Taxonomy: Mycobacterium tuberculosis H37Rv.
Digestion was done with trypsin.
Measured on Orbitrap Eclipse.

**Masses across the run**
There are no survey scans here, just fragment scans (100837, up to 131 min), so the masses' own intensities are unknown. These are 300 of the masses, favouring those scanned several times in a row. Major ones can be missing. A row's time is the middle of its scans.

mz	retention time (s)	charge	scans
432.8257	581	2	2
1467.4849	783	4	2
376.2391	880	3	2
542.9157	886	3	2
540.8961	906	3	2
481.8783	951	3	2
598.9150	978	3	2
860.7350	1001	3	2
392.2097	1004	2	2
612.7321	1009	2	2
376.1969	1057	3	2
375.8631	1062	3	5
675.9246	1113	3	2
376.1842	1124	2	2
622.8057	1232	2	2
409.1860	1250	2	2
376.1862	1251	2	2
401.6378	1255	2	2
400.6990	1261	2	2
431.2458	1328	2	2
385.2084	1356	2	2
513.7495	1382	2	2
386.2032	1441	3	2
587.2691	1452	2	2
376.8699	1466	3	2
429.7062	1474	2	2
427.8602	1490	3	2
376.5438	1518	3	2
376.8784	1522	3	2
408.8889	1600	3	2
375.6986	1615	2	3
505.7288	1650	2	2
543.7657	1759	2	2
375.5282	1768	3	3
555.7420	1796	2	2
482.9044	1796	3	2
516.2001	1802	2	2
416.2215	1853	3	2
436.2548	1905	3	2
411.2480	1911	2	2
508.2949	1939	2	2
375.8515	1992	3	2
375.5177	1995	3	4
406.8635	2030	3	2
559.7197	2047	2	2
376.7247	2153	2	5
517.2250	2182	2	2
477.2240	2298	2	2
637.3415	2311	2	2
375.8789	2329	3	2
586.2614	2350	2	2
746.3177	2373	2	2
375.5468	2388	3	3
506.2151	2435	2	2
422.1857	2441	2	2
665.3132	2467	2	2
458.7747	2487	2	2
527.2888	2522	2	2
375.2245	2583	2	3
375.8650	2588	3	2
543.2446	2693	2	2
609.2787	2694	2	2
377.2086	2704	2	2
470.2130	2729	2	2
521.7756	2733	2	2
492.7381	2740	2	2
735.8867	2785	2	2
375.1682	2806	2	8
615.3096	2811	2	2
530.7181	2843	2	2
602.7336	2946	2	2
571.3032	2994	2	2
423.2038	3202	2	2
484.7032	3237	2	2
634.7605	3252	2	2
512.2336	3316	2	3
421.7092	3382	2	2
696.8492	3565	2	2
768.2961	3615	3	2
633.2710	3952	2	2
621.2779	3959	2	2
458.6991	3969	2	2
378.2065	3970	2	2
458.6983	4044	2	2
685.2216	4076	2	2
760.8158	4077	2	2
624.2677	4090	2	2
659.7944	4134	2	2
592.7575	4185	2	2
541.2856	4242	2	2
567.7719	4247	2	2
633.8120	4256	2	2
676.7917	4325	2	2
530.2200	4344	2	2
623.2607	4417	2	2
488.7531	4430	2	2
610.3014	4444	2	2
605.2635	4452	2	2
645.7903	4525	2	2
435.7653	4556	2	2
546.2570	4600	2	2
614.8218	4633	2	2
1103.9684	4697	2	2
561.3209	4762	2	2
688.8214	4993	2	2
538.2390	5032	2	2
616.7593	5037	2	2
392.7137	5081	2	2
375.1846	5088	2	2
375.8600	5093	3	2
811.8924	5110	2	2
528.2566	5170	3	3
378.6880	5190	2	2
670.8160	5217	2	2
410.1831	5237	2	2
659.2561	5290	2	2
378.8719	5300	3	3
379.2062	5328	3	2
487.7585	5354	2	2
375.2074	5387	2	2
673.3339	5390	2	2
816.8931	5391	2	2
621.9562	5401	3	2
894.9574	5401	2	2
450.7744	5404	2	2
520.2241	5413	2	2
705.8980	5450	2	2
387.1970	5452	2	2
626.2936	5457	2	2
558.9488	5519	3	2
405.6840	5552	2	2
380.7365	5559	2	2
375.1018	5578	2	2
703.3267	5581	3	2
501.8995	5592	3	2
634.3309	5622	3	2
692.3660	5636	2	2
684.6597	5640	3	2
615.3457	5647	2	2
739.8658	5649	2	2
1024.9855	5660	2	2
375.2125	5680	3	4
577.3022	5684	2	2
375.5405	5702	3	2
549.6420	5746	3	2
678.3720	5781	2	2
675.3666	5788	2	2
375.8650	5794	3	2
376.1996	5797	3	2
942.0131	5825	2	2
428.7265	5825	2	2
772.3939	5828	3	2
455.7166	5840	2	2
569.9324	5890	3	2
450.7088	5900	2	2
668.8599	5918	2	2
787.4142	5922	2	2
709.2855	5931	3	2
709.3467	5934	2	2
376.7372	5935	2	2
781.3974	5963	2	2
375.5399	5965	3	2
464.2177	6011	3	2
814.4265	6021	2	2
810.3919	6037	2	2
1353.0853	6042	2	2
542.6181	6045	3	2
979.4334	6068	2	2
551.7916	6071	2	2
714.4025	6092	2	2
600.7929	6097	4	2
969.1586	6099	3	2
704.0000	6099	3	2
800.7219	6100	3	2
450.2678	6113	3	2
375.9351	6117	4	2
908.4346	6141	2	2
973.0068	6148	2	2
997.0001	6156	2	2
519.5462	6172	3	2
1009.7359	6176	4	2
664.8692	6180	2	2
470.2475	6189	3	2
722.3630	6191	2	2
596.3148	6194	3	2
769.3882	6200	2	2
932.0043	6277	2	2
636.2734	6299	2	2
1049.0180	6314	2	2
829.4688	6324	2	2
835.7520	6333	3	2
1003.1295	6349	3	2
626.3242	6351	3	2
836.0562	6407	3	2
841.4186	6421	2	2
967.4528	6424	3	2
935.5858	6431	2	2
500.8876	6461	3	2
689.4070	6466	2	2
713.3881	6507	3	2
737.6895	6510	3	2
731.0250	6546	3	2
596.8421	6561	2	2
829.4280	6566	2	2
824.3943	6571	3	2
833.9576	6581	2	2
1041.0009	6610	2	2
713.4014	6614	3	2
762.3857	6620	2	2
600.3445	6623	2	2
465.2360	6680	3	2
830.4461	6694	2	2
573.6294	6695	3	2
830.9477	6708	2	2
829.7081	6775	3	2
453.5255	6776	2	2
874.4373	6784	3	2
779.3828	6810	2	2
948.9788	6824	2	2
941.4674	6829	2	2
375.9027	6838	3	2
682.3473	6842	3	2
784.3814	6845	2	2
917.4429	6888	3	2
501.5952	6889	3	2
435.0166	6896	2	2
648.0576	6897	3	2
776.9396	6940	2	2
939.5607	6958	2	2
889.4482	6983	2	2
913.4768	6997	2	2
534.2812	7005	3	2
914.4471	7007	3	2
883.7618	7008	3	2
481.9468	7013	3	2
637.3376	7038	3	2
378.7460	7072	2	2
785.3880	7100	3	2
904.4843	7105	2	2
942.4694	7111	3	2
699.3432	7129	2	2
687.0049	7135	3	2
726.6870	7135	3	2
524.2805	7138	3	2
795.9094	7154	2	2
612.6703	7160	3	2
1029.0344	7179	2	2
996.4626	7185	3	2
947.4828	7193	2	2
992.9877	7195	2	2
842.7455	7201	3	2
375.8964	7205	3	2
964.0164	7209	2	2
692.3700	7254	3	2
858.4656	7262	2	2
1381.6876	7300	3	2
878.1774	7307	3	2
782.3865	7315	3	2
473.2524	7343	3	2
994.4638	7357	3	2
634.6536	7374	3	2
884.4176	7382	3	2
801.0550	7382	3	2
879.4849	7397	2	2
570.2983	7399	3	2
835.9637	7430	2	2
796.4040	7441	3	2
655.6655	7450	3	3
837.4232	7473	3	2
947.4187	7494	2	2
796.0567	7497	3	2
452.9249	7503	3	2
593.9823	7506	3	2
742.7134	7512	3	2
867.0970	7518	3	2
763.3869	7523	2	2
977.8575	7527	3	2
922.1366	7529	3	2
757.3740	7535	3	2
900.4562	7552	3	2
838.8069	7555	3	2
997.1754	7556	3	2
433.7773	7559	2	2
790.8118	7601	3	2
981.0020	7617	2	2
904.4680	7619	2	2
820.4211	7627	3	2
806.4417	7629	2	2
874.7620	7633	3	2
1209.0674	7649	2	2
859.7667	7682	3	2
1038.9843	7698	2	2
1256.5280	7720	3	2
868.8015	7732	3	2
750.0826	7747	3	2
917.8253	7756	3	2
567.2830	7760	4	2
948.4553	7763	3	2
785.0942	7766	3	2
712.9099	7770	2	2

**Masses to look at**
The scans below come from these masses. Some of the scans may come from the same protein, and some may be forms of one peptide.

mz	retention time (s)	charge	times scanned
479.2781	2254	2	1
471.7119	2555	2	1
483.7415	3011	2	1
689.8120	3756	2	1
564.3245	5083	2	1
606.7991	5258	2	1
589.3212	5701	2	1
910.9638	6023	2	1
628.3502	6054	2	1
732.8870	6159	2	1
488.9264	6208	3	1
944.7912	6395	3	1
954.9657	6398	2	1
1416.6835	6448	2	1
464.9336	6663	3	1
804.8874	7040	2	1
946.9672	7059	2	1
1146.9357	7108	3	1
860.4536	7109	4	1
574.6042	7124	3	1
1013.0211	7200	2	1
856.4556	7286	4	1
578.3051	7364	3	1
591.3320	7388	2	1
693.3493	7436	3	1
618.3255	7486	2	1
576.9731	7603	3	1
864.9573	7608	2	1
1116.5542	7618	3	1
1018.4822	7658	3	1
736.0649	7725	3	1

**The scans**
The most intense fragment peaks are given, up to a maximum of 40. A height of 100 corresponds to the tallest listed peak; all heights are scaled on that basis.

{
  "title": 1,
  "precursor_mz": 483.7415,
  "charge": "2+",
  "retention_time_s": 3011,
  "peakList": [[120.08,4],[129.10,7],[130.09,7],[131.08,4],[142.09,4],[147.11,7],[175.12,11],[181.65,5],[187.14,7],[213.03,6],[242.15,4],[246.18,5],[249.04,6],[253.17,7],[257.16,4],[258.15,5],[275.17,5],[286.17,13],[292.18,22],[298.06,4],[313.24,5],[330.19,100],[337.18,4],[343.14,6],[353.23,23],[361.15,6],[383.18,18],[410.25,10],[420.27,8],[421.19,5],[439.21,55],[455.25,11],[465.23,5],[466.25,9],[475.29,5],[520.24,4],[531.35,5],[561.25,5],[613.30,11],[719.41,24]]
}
Fragment ions: 147.11: y1 | 246.18: y2 | 531.35: y5 | 719.41: y7 | 129.10: y1-H2O | 130.09: y1-NH3
Likeliest peptide: SC(cam)GMTAIVK (90%)

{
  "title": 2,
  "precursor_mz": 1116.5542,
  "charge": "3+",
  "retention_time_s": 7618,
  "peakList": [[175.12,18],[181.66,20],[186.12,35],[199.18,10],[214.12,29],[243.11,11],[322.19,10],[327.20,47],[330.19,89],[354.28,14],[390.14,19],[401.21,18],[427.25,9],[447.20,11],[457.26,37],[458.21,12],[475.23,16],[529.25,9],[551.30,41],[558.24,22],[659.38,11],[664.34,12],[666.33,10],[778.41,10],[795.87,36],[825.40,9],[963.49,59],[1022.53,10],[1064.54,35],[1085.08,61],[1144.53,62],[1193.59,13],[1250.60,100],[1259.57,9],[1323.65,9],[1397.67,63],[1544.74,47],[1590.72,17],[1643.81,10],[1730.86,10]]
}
Fragment ions: 175.12: y1 | 1144.53: y10 | 1259.57: y11 | 1590.72: y14 | 795.87: y14 2+ | 214.12: b2 | 327.20: b3 | 186.12: a2 | 447.20: PPHD internal | 458.21: VC(cam)PT internal
Likeliest peptide: NVLIAYGAEVVVC(cam)PTAVPPHDPASYYSVSDR as its M+1 isotope (60%)

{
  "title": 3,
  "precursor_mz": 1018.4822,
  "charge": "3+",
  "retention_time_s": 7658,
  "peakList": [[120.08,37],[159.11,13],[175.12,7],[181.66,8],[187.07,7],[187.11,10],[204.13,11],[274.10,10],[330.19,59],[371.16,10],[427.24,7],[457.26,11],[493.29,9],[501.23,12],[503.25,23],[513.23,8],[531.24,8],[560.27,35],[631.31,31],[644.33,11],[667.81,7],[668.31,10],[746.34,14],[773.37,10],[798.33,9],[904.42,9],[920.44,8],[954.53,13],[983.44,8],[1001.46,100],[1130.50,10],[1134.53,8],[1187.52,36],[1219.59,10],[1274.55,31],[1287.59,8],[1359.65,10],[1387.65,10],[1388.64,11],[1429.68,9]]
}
Fragment ions: 204.13: y2 | 503.25: y5 | 560.27: y6 | 631.31: y7 | 746.34: y8 | 1001.46: y11 | 501.23: y11 2+ | 1130.50: y12 | 1187.52: y13 | 1274.55: y14 | 1387.65: y15 | 187.11: b2 | 531.24: b6 | 644.33: b7 | 773.37: b8 | 920.44: b9 | 1134.53: b11 | 983.44: y11-H2O | 513.23: b6-H2O | 159.11: a2 | 187.07: GE internal | 274.10: SGE internal | 371.16: SGEP internal | 120.08: imm(F)
Likeliest peptide: SVASGEIEFVDAEAFLLSGEPSADAGPSDGK as its M+1 isotope (99%)

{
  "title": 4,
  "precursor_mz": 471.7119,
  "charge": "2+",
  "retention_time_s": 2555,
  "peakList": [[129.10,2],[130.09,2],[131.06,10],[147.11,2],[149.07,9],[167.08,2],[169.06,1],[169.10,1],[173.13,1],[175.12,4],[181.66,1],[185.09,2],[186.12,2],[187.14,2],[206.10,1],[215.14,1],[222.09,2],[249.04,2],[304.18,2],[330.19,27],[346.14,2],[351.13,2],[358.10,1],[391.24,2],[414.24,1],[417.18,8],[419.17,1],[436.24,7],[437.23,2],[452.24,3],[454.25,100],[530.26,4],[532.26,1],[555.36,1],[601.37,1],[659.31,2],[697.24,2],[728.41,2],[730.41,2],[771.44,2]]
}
Fragment ions: 147.11: y1 | 697.24: b6 | 129.10: y1-H2O | 130.09: y1-NH3
Likeliest peptide: (pyro)-QMHEMGVK (90%)

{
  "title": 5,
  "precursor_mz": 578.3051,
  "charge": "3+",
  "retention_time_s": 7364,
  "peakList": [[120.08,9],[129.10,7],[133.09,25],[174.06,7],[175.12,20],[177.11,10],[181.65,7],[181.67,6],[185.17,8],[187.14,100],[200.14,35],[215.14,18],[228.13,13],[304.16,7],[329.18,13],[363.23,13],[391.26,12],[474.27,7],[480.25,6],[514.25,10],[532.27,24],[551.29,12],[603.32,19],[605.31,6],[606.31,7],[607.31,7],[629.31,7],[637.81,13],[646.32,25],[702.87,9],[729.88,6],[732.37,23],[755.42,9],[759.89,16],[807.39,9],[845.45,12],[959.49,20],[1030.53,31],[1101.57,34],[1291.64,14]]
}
Fragment ions: 175.12: y1 | 603.32: y5 | 732.37: y6 | 845.45: y7 | 959.49: y8 | 480.25: y8 2+ | 1030.53: y9 | 1101.57: y10 | 551.29: y10 2+ | 1291.64: y11 | 646.32: y11 2+ | 702.87: y12 2+ | 759.89: y13 2+ | 215.14: b2 | 329.18: b3 | 637.81: y11-NH3 2+ | 187.14: a2 | 200.14: LN-CO internal | 228.13: LN internal | 304.16: IW(kyn) internal
Likeliest peptide: TLNIW(kyn)AANLEANKDR (90%)

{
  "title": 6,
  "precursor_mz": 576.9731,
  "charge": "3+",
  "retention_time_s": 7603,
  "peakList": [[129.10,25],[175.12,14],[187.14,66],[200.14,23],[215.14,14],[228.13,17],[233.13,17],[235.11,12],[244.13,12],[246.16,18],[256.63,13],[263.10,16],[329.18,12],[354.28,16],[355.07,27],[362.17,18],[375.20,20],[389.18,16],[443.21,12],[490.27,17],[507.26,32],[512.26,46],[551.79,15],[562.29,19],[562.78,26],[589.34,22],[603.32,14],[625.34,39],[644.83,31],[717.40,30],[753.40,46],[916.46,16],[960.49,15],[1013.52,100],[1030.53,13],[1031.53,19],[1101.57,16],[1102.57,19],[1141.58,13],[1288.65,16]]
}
Against scan 5, this peptide measures about 4.00 Da lighter. The peaks in common include scan 5's b2, b3, y1, y5, y9 and y10.
Fragment ions: 175.12: y1 | 603.32: y5 | 1030.53: y9 | 1101.57: y10 | 215.14: b2 | 329.18: b3 | 187.14: a2 | 1102.57: y10 isotope
Likeliest peptide: TLNIWAANLEANKDR (90%)

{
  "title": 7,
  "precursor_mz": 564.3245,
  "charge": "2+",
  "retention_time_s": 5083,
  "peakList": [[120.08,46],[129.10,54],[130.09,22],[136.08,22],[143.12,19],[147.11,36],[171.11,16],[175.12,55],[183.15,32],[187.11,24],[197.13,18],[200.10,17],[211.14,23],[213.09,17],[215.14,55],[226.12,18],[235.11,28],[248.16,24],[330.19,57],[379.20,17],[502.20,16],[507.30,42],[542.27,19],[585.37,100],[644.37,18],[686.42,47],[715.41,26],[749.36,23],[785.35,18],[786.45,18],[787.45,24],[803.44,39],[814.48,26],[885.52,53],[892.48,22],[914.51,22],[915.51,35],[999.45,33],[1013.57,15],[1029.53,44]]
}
Fragment ions: 175.12: y1 | 585.37: y5 | 686.42: y6 | 814.48: y7 | 885.52: y8 | 215.14: a2
Likeliest peptide: ELAQTPLVTR (99%)
Likely interfering peptide: KDVDGAYMTK (2+, m/z 564.27): 147.11: y1 | 248.16: y2 | 379.20: y3 | 542.27: y4 | 785.35: y7 | 999.45: y9

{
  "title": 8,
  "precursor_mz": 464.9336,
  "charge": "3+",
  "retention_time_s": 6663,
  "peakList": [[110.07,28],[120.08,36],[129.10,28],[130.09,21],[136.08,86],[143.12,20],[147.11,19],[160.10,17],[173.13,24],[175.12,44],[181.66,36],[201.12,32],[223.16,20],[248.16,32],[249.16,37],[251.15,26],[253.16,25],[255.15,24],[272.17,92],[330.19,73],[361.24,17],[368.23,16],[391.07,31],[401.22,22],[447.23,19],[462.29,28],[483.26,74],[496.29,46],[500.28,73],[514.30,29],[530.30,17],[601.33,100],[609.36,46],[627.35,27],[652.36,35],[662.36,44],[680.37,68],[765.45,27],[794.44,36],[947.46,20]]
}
Fragment ions: 147.11: y1 | 248.16: y2 | 361.24: y3 | 462.29: y4 | 609.36: y5 | 794.44: y7 | 500.28: b5 | 129.10: y1-H2O | 130.09: y1-NH3 | 368.23: b4-H2O | 483.26: b5-NH3 | 120.08: imm(F)
Likeliest peptide: KGISNVGQFTLTK (99%)

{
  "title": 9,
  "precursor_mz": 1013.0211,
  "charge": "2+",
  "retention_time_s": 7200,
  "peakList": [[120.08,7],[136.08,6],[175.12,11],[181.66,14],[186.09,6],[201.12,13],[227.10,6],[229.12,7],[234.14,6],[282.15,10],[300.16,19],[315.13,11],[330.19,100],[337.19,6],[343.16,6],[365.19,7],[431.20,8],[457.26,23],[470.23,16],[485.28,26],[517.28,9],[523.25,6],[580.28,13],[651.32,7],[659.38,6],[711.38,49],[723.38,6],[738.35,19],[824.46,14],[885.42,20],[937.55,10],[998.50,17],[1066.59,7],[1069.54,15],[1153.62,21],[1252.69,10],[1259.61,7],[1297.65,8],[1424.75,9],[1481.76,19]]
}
Fragment ions: 175.12: y1 | 485.28: y4 | 711.38: y6 | 824.46: y7 | 937.55: y8 | 1066.59: y9 | 1153.62: y10 | 1252.69: y11 | 1424.75: y13 | 1481.76: y14 | 229.12: b2 | 300.16: b3 | 431.20: b4 | 282.15: b3-H2O | 201.12: a2 | 227.10: PE internal | 343.16: LGGD internal
Likeliest peptide: EVAMLGGDVSELLPEPVNR (99%)
Likely interfering peptide: GQEIEVEDAETADPSGLDIALFSAGSAMSK (3+, m/z 1013.48): 186.09: b2 | 234.14: y2 | 315.13: b3 | 365.19: y3 | 523.25: y5 | 580.28: y6 | 651.32: y7 | 738.35: y8 | 885.42: y9 | 998.50: y10 | 1069.54: y11 | 1297.65: y13

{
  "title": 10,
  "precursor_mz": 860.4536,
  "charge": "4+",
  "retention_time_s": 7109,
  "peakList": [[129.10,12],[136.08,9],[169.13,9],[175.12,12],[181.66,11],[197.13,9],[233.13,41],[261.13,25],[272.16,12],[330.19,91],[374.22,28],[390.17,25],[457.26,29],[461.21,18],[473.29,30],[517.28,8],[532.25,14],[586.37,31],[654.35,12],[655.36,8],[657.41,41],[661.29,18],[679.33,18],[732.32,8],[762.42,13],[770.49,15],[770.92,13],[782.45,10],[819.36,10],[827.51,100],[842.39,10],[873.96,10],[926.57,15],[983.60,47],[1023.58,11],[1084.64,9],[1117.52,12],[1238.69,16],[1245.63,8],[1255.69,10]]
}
Fragment ions: 175.12: y1 | 374.22: y3 | 473.29: y4 | 586.37: y5 | 657.41: y6 | 770.49: y7 | 827.51: y8 | 926.57: y9 | 983.60: y10 | 1084.64: y11 | 1255.69: y13 | 770.92: y16 2+ | 261.13: b2 | 390.17: b3 | 461.21: b4 | 532.25: b5 | 661.29: b6 | 732.32: b7 | 819.36: b8 | 1117.52: b11 | 1245.63: b12 | 1238.69: y13-NH3 | 762.42: y16-NH3 2+ | 197.13: b2-CH4SO | 233.13: a2 | 272.16: GTI internal
Likeliest peptide: M(ox)IEAAEASGQLKPGGTIVEPTSGNTGVGLALVAQR (99%)

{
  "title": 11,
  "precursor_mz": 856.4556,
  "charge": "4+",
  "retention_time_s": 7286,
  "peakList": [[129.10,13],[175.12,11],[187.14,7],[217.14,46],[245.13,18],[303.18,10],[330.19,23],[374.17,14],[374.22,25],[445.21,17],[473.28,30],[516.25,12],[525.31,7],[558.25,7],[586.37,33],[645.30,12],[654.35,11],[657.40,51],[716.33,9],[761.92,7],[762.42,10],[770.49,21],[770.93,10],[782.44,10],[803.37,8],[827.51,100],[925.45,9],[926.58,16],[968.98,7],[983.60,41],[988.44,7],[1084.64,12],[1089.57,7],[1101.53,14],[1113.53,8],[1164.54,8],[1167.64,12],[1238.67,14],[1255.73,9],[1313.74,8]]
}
Relative to scan 10, this peptide measures about 15.99 Da lighter. The peaks in common include scan 10's y5, y6, y7, y8, y9, y10, y11 and y16 2+. Shifted by that mass: that scan's b2 to 245.13, b3 to 374.17, b4 to 445.21, b5 to 516.25, b6 to 645.30.
Fragment ions: 175.12: y1 | 303.18: y2 | 374.22: y3 | 473.28: y4 | 586.37: y5 | 657.40: y6 | 770.49: y7 | 827.51: y8 | 926.58: y9 | 983.60: y10 | 1084.64: y11 | 1255.73: y13 | 770.93: y16 2+ | 245.13: b2 | 374.17: b3 | 445.21: b4 | 516.25: b5 | 645.30: b6 | 716.33: b7 | 803.37: b8 | 988.44: b10 | 1101.53: b11 | 1238.67: y13-NH3 | 761.92: y16-H2O 2+ | 762.42: y16-NH3 2+ | 217.14: a2 | 525.31: PGGTIV internal | 558.25: PTSGNT internal
Likeliest peptide: MIEAAEASGQLKPGGTIVEPTSGNTGVGLALVAQR (99%)

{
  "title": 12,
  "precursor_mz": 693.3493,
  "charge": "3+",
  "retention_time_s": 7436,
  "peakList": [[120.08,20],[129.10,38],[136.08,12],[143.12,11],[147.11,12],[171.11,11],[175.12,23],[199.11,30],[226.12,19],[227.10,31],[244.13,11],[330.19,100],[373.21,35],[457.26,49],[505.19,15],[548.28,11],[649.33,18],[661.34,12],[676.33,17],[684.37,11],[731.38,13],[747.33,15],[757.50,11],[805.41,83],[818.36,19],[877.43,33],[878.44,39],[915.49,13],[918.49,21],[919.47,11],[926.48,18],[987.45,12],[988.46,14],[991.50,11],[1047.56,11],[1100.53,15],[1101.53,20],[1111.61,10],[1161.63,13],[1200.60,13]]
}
Fragment ions: 147.11: y1 | 373.21: y3 | 805.41: y7 | 918.49: y8 | 1161.63: y10 | 926.48: y16 2+ | 227.10: b2 | 505.19: b4 | 747.33: b6 | 818.36: b7 | 129.10: y1-H2O | 199.11: a2 | 120.08: imm(F) | 136.08: imm(Y)
Likeliest peptide: PEYDLEAVDKLPFSTPEK (99%)
Likely interfering peptide: VAETGDREELVPMTPFER (3+, m/z 692.68): 171.11: b2 | 175.12: y1 | 548.28: y4 | 649.33: y5 | 877.43: y7 | 1100.53: b10

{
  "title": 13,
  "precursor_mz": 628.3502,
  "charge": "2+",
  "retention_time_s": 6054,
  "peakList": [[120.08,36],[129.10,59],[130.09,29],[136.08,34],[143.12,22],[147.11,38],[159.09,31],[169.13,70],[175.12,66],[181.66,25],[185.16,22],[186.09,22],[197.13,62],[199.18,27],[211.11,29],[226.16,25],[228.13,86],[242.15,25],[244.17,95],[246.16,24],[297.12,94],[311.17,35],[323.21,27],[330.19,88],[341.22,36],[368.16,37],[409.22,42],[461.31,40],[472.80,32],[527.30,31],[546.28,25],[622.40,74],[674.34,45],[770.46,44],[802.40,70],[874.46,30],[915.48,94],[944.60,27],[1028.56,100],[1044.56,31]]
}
Fragment ions: 175.12: y1 | 246.16: y2 | 409.22: y3 | 546.28: y4 | 674.34: y5 | 802.40: y6 | 915.48: y7 | 1028.56: y8 | 228.13: b2 | 341.22: b3 | 211.11: b2-NH3 | 323.21: b3-H2O | 136.08: imm(Y)
Likeliest peptide: VQLLQQHYAR (99%)

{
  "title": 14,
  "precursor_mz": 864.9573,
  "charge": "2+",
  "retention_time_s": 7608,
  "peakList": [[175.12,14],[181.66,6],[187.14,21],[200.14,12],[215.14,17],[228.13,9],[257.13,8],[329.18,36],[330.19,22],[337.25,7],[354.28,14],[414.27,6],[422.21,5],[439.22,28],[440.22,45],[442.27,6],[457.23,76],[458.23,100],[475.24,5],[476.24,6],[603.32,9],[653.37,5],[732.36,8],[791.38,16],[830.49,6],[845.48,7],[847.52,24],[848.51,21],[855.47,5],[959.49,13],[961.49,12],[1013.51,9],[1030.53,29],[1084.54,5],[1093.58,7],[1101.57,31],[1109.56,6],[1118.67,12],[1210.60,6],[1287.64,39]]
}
Same neutral mass as scan 6, in a different charge state and at about the same time. Shared peaks include that scan's b2, b3, y1, y5, y9 and y10.
Fragment ions: 175.12: y1 | 603.32: y5 | 732.36: y6 | 959.49: y8 | 1030.53: y9 | 1101.57: y10 | 1287.64: y11 | 215.14: b2 | 329.18: b3 | 442.27: b4 | 1013.51: y9-NH3 | 1084.54: y10-NH3 | 1109.56: b10-NH3 | 187.14: a2 | 414.27: a4 | 257.13: AAN internal
Likeliest peptide: TLNIWAANLEANKDR (99%)

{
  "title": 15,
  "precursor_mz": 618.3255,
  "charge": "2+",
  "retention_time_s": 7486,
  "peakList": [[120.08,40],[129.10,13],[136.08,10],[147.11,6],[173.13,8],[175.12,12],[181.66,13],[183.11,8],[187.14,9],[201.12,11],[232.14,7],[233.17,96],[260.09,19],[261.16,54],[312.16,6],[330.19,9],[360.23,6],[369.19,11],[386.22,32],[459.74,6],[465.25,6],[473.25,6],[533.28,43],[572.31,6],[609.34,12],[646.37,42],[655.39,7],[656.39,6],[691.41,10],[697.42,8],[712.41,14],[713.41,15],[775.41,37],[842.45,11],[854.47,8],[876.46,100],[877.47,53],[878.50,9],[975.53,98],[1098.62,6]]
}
Fragment ions: 147.11: y1 | 465.25: y4 | 691.41: y6 | 260.09: b3 | 129.10: y1-H2O | 120.08: imm(F)
Likeliest peptide: SGDVWLLNGFK (90%)
Likely interfering peptide: FIVTEIFPGGR (2+, m/z 618.34): 175.12: y1 | 232.14: y2 | 261.16: b2 | 360.23: b3 | 386.22: y4 | 533.28: y5 | 646.37: y6 | 775.41: y7 | 876.46: y8 | 975.53: y9

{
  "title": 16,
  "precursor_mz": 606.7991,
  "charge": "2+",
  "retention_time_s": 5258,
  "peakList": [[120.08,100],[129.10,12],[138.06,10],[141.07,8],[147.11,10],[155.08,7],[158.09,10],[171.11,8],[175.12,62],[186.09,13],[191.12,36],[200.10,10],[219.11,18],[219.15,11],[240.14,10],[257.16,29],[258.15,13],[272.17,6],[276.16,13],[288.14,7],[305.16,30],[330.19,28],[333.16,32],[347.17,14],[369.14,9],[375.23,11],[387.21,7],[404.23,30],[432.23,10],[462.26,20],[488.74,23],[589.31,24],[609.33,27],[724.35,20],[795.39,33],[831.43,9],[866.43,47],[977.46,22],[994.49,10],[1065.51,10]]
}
Fragment ions: 147.11: y1 | 276.16: y2 | 375.23: y3 | 462.26: y4 | 609.33: y5 | 724.35: y6 | 795.39: y7 | 866.43: y8 | 994.49: y9 | 1065.51: y10 | 219.11: b2 | 347.17: b3 | 129.10: y1-H2O | 258.15: y2-H2O | 977.46: y9-NH3 | 488.74: y9-H2O 2+ | 191.12: a2 | 200.10: AQ internal | 120.08: imm(F)
Likeliest peptide: FAQAADFSVEK (99%)

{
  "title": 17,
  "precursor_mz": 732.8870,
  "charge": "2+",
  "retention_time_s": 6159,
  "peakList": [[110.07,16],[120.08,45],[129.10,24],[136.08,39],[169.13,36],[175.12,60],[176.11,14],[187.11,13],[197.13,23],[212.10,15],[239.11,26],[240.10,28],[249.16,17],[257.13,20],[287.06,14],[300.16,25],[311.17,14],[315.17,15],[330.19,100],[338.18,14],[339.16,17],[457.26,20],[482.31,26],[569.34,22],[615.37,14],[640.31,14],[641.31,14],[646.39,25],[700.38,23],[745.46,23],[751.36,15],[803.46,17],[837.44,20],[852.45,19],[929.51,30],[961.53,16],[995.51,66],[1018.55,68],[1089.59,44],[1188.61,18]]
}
Fragment ions: 175.12: y1 | 482.31: y4 | 569.34: y5 | 700.38: y6 | 837.44: y7 | 995.51: y9 | 300.16: b3 | 110.07: imm(H)
Likeliest peptide: LADAVSAHMSPPLR (99%)

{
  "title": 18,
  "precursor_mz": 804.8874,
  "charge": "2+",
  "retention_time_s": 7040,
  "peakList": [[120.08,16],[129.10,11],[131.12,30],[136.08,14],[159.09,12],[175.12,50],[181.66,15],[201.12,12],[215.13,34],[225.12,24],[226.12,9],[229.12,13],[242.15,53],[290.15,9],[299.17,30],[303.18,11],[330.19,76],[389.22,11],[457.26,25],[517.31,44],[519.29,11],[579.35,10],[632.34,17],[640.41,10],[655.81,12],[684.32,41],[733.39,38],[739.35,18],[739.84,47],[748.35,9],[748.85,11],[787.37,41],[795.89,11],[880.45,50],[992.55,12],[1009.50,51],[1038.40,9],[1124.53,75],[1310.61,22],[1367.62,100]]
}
Fragment ions: 175.12: y1 | 290.15: y2 | 389.22: y3 | 517.31: y4 | 632.34: y5 | 733.39: y6 | 880.45: y7 | 1009.50: y8 | 1124.53: y9 | 1310.61: y10 | 655.81: y10 2+ | 1367.62: y11 | 684.32: y11 2+ | 748.35: y12 2+ | 242.15: b2 | 299.17: b3 | 739.35: y12-H2O 2+ | 739.84: y12-NH3 2+ | 225.12: b2-NH3 | 795.89: precursor-H2O 2+ | 120.08: imm(F) | 159.09: imm(W) | 748.85: y12 2+ isotope
Likeliest peptide: LQGWDEFTDKVDR (99%)

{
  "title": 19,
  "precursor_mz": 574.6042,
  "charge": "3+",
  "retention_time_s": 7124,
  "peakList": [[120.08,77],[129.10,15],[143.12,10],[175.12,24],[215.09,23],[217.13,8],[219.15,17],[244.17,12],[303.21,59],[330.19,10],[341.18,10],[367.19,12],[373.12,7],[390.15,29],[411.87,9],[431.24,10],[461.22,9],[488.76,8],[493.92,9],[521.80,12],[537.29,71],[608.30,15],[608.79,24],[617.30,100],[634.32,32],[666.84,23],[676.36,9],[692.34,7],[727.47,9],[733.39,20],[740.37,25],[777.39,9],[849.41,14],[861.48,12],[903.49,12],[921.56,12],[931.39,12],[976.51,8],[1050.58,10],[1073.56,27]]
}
Fragment ions: 175.12: y1 | 303.21: y2 | 634.32: y5 | 733.39: y6 | 861.48: y7 | 431.24: y7 2+ | 976.51: y8 | 488.76: y8 2+ | 1073.56: y9 | 537.29: y9 2+ | 617.30: y10 2+ | 666.84: y11 2+ | 740.37: y12 2+ | 493.92: y12 3+ | 390.15: b3 | 608.30: y10-H2O 2+ | 608.79: y10-NH3 2+ | 215.09: a2 | 341.18: PDK internal | 373.12: C(cam)PD internal | 120.08: imm(F)
Likeliest peptide: C(pyrocam)VFVC(cam)PDKVSEDKR (75%)

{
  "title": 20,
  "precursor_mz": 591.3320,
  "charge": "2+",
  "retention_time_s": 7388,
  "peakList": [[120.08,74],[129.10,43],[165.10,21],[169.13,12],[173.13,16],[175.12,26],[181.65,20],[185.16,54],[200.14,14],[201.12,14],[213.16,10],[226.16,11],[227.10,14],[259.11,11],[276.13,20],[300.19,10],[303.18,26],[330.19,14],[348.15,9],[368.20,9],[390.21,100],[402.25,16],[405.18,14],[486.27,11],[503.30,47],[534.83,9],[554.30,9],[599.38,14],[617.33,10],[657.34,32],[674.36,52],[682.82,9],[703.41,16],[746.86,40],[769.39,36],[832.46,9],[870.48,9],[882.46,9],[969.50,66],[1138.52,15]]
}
Fragment ions: 769.39: y7 | 882.46: y8 | 969.50: y9 | 213.16: b2 | 300.19: b3 | 129.10: y1-H2O | 870.48: b9-H2O | 185.16: a2 | 276.13: GAF internal | 348.15: AFE internal | 405.18: GAFE internal | 120.08: imm(F)
Likeliest peptide: IVSIGAFEAFK (90%)

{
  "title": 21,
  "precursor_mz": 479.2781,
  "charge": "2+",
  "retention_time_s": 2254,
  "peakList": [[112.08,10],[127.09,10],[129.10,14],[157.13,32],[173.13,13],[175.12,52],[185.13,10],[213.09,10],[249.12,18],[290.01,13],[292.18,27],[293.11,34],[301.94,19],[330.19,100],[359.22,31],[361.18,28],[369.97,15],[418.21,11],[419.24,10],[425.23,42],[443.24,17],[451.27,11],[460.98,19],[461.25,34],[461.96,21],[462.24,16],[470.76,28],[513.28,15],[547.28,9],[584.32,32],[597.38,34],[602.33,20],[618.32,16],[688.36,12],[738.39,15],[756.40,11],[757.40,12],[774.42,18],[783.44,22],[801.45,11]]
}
Fragment ions: 175.12: y1 | 361.18: y3 | 688.36: y6 | 801.45: y7 | 597.38: b5 | 783.44: b7 | 470.76: precursor-NH3 2+
Likeliest peptide: RIVIDADR (98%)

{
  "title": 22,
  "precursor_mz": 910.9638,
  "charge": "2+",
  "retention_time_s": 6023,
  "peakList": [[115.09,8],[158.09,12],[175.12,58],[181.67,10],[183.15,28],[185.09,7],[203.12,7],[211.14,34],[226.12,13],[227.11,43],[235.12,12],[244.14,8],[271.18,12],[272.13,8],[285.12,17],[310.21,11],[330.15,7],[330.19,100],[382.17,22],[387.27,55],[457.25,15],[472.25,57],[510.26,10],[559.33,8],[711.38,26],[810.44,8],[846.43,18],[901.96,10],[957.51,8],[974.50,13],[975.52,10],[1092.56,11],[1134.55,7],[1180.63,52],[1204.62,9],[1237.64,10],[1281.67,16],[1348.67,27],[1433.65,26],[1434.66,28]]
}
Fragment ions: 175.12: y1 | 387.27: y3 | 559.33: y5 | 1204.62: y11 | 1348.67: y13 | 244.14: b2 | 472.25: b4 | 1433.65: b14 | 158.09: y1-NH3 | 271.18: y2-NH3 | 957.51: y9-NH3 | 227.11: b2-NH3 | 901.96: precursor-NH3 2+ | 272.13: VGD internal | 1434.66: b14 isotope
Likeliest peptide: SRLDGSTEQSTVGDVLR as its M+1 isotope (90%)

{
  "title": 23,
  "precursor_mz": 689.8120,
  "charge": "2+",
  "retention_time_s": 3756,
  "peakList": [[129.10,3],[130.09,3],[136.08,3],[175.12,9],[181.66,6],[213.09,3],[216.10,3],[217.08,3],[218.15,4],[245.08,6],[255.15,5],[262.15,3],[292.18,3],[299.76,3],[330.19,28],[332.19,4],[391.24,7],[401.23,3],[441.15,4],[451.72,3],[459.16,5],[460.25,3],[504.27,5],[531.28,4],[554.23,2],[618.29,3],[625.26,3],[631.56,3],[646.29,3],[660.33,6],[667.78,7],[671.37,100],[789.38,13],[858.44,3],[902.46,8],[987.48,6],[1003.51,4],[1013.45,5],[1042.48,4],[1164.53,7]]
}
Fragment ions: 218.15: y2 | 332.19: y3 | 460.25: y4 | 531.28: y5 | 660.33: y6 | 789.38: y7 | 902.46: y8 | 1003.51: y9 | 245.08: b2 | 129.10: y1-H2O | 130.09: y1-NH3 | 459.16: b4-H2O | 217.08: a2
Likeliest peptide: EDMTLEEAQNAK (99%)

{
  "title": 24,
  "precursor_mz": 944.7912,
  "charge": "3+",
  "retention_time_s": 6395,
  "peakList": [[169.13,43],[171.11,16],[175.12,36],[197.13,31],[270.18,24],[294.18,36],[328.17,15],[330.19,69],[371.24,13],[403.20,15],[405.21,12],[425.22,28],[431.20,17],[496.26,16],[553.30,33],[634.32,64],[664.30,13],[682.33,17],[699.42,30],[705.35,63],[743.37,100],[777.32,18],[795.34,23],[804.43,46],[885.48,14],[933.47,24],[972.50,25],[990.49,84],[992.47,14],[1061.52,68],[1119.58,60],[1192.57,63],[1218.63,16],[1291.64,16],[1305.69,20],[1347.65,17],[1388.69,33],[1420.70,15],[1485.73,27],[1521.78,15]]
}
Fragment ions: 175.12: y1 | 634.32: y6 | 705.35: y7 | 804.43: y8 | 933.47: y9 | 990.49: y10 | 1061.52: y11 | 1192.57: y12 | 1291.64: y13 | 1388.69: y14 | 1485.73: y15 | 743.37: y15 2+ | 664.30: b6 | 795.34: b7 | 431.20: b4-H2O | 777.32: b7-H2O | 169.13: PV-CO internal | 171.11: VA internal | 197.13: PV internal | 294.18: PPV internal | 328.17: MPV internal | 425.22: PPVM internal | 496.26: PPVMA internal
Likeliest peptide: EYGVSQMPVVGAEPPVMAGEVAGSVSER (90%)

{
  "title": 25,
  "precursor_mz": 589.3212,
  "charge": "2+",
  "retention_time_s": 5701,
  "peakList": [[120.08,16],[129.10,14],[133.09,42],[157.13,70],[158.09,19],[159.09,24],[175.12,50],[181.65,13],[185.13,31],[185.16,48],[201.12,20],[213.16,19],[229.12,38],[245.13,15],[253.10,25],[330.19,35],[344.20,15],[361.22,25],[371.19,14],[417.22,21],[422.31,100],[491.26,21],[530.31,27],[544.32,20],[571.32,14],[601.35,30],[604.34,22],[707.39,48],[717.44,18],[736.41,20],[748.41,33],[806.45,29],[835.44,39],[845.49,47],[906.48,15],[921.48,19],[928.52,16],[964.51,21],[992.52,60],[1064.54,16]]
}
Fragment ions: 175.12: y1 | 417.22: y4 | 530.31: y5 | 601.35: y6 | 748.41: y7 | 835.44: y8 | 906.48: y9 | 1064.54: y11 | 158.09: y1-NH3 | 120.08: imm(F)
Likeliest peptide: LGTASFALGNAR (99%)
Likely interfering peptide: AIADVYLANAR (2+, m/z 588.82): 185.13: b2 | 371.19: b4 | 544.32: y5 | 707.39: y6 | 806.45: y7 | 921.48: y8 | 992.52: y9

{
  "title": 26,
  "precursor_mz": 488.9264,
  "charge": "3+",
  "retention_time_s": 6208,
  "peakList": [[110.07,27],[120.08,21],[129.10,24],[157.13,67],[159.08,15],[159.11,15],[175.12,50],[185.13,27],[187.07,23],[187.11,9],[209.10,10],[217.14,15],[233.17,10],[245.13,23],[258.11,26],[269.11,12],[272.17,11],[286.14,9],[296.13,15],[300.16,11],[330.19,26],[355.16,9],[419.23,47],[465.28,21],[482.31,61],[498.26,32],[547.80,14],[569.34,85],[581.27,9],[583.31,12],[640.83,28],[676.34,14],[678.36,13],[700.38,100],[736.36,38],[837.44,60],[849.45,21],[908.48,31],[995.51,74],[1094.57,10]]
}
The same neutral mass as scan 17, in a different charge state. The peaks in common include scan 17's b3, y1, y4, y5, y6, y7 and y9.
Fragment ions: 175.12: y1 | 482.31: y4 | 569.34: y5 | 700.38: y6 | 837.44: y7 | 419.23: y7 2+ | 908.48: y8 | 995.51: y9 | 498.26: y9 2+ | 547.80: y10 2+ | 583.31: y11 2+ | 640.83: y12 2+ | 676.34: y13 2+ | 185.13: b2 | 300.16: b3 | 465.28: y4-NH3 | 157.13: a2 | 159.08: SA internal | 159.11: VS-CO internal | 187.07: AD internal | 187.11: VS internal | 209.10: AH internal | 258.11: ADA internal | 269.11: HM internal | 286.14: DAV internal | 296.13: SAH internal | 110.07: imm(H)
Likeliest peptide: LADAVSAHMSPPLR (99%)

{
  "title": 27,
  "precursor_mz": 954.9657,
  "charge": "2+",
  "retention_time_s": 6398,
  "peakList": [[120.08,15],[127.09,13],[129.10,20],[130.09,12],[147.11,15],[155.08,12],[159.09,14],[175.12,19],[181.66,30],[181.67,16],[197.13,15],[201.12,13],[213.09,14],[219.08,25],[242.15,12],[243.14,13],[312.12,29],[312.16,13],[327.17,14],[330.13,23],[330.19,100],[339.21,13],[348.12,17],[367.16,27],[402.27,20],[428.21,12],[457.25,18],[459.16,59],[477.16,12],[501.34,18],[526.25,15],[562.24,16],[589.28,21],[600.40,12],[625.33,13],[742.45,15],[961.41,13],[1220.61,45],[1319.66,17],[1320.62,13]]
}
Fragment ions: 147.11: y1 | 402.27: y4 | 501.34: y5 | 600.40: y6 | 1220.61: y13 | 1319.66: y14 | 330.13: b3 | 477.16: b4 | 129.10: y1-H2O | 130.09: y1-NH3 | 312.12: b3-H2O | 459.16: b4-H2O | 526.25: b5-CH4SO | 242.15: VAA internal | 348.12: EAM(ox) internal
Likeliest peptide: EEAM(ox)LVGGSC(cam)GMAVVAALK (90%)

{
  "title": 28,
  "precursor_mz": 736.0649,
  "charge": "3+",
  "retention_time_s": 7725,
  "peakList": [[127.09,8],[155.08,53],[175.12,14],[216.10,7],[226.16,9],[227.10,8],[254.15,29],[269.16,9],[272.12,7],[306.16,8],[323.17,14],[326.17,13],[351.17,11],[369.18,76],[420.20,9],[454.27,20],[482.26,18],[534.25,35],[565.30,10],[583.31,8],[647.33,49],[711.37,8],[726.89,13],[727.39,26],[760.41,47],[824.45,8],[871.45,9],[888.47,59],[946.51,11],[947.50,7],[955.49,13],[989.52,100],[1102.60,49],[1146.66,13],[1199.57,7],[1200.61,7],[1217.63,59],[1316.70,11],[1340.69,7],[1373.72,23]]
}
Fragment ions: 175.12: y1 | 727.39: y14 2+ | 946.51: y18 2+ | 216.10: b3 | 1340.69: b14 | 824.45: y16-H2O 2+
Likeliest peptide: GGTVPEVILTATNSEHAIAAVR (60%)

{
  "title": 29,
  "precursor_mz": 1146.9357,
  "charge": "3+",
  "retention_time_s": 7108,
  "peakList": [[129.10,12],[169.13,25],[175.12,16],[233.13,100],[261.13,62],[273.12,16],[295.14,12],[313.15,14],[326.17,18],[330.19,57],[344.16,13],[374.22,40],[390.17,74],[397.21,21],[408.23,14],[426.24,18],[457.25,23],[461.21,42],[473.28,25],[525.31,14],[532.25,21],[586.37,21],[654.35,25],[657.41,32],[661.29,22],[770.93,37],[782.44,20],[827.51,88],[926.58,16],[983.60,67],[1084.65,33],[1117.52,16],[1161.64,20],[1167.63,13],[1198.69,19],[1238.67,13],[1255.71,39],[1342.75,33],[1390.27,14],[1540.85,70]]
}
The same neutral mass as scan 10, at another charge and at about the same time. The peaks in common include that scan's y5, y6, y8, y9, y10, y11, y13 and y16 2+.
Fragment ions: 175.12: y1 | 374.22: y3 | 473.28: y4 | 586.37: y5 | 657.41: y6 | 827.51: y8 | 926.58: y9 | 983.60: y10 | 1084.65: y11 | 1198.69: y12 | 1255.71: y13 | 1342.75: y14 | 1540.85: y16 | 770.93: y16 2+ | 1161.64: y24 2+ | 261.13: b2 | 390.17: b3 | 461.21: b4 | 532.25: b5 | 661.29: b6 | 1117.52: b11 | 326.17: b3-CH4SO | 397.21: b4-CH4SO | 233.13: a2 | 273.12: SGQ internal | 313.15: PGGT internal | 344.16: ASGQ internal | 426.24: PGGTI internal | 525.31: PGGTIV internal
Likeliest peptide: M(ox)IEAAEASGQLKPGGTIVEPTSGNTGVGLALVAQR (99%)

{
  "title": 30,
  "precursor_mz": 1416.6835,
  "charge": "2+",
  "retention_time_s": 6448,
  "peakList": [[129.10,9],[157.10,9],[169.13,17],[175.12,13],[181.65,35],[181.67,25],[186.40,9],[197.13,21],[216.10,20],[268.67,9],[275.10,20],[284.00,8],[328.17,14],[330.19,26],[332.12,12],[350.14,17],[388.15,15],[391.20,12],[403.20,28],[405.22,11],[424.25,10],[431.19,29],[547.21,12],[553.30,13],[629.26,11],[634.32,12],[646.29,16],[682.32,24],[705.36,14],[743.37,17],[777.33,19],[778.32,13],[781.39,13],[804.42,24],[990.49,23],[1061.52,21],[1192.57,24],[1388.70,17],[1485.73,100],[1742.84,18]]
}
The same neutral mass as scan 24, at another charge. Shared peaks include scan 24's y7, y8, y10, y11, y12, y14, y15 and y15 2+.
Fragment ions: 175.12: y1 | 391.20: y3 | 634.32: y6 | 705.36: y7 | 804.42: y8 | 990.49: y10 | 1061.52: y11 | 1192.57: y12 | 1388.70: y14 | 1485.73: y15 | 743.37: y15 2+ | 1742.84: y18 | 350.14: b3 | 275.10: b2-H2O | 332.12: b3-H2O | 431.19: b4-H2O | 646.29: b6-H2O | 777.33: b7-H2O | 778.32: b7-NH3 | 129.10: GV-CO internal | 157.10: GV internal | 169.13: PV-CO internal | 197.13: PV internal | 216.10: SQ internal | 328.17: MPV internal | 553.30: PVVGAE internal
Likeliest peptide: EYGVSQMPVVGAEPPVMAGEVAGSVSER (90%)

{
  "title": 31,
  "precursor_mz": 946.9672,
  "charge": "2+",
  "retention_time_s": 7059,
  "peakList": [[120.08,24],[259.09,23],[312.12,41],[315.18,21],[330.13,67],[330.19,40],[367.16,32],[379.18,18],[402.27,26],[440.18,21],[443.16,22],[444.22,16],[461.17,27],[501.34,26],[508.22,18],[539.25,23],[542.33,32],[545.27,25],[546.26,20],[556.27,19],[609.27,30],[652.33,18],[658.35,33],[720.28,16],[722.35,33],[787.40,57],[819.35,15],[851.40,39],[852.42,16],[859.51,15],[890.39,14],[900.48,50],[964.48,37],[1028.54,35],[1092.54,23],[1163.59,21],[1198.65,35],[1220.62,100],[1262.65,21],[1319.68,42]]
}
Against scan 27, this peptide measures about 16.00 Da lighter. The peaks in common include that scan's b3, y4, y5, y13 and y14. Moved by the same mass: scan 27's b4 to 461.17.
Fragment ions: 402.27: y4 | 501.34: y5 | 859.51: y9 | 1163.59: y12 | 1220.62: y13 | 1319.68: y14 | 259.09: b2 | 330.13: b3 | 461.17: b4 | 312.12: b3-H2O | 443.16: b4-H2O
Likeliest peptide: EEAMLVGGSC(cam)GMAVVAALK (99%)

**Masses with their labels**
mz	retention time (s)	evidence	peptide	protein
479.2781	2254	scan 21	RIVIDADR	Rv0250c
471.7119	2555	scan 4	(pyro)-QMHEMGVK	umaA
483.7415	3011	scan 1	SC(cam)GMTAIVK	coaD
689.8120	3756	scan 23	EDMTLEEAQNAK	umaA
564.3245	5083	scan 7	ELAQTPLVTR	Rv2282c
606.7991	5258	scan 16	FAQAADFSVEK	umaA
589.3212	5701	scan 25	LGTASFALGNAR	fadE35
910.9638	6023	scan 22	SRLDGSTEQSTVGDVLR as its M+1 isotope	cbs
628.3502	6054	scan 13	VQLLQQHYAR	umaA (or a close relative)
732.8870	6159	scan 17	LADAVSAHMSPPLR	cbs
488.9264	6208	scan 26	LADAVSAHMSPPLR	cbs
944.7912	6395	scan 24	EYGVSQMPVVGAEPPVMAGEVAGSVSER	cbs
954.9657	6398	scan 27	EEAM(ox)LVGGSC(cam)GMAVVAALK	cbs
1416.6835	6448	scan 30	EYGVSQMPVVGAEPPVMAGEVAGSVSER	cbs
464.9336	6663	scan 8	KGISNVGQFTLTK	umaA
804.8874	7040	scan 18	LQGWDEFTDKVDR	umaA
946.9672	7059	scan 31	EEAMLVGGSC(cam)GMAVVAALK	cbs
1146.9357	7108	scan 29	M(ox)IEAAEASGQLKPGGTIVEPTSGNTGVGLALVAQR	cbs
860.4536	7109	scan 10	M(ox)IEAAEASGQLKPGGTIVEPTSGNTGVGLALVAQR	cbs
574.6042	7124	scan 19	C(pyrocam)VFVC(cam)PDKVSEDKR (uncertain)	cbs, if the peptide is right
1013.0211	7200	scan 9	EVAMLGGDVSELLPEPVNR	coaD
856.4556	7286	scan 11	MIEAAEASGQLKPGGTIVEPTSGNTGVGLALVAQR	cbs
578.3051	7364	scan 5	TLNIW(kyn)AANLEANKDR	umaA
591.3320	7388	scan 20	IVSIGAFEAFK	umaA
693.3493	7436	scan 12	PEYDLEAVDKLPFSTPEK	fadE35
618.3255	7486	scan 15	SGDVWLLNGFK	fadE35
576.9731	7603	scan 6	TLNIWAANLEANKDR	umaA
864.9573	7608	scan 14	TLNIWAANLEANKDR	umaA
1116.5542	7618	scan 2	NVLIAYGAEVVVC(cam)PTAVPPHDPASYYSVSDR as its M+1 isotope (uncertain)	cbs, if the peptide is right
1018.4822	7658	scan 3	SVASGEIEFVDAEAFLLSGEPSADAGPSDGK as its M+1 isotope	fadE35
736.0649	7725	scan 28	GGTVPEVILTATNSEHAIAAVR (uncertain)	Rv2282c, if the peptide is right

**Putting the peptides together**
- Scans 1 and 9: 2 peptides of Phosphopantetheine adenylyltransferase (coaD, P9WPA5). These scans cover residues 79-87 and 132-150 of its 161 residues.
- Scans 3, 12, 15 and 25: 4 peptides of Probable acyl-CoA dehydrogenase FadE35 (fadE35, O53577). These scans cover residues 2-19, 213-223, 280-310 and 324-335 of its 593 residues.
- Scans 4, 5, 6, 8, 13, 14, 16, 18, 20 and 23: 8 peptides of S-adenosylmethionine-dependent methyltransferase UmaA (umaA, Q6MX39). These scans cover residues 40-51, 119-142, 175-182, 213-248 and 274-286 of its 286 residues. 1 of the peptides could also come from a close relative.
- Scans 10, 11, 17, 22, 24, 26, 27, 29, 30 and 31: 5 peptides of Probable cystathionine beta-synthase Rv1077 (cbs, P9WP51). These scans cover residues 51-85, 261-279, 319-335, 362-389 and 402-415 of its 464 residues. Scans 2 and 19 may belong here too.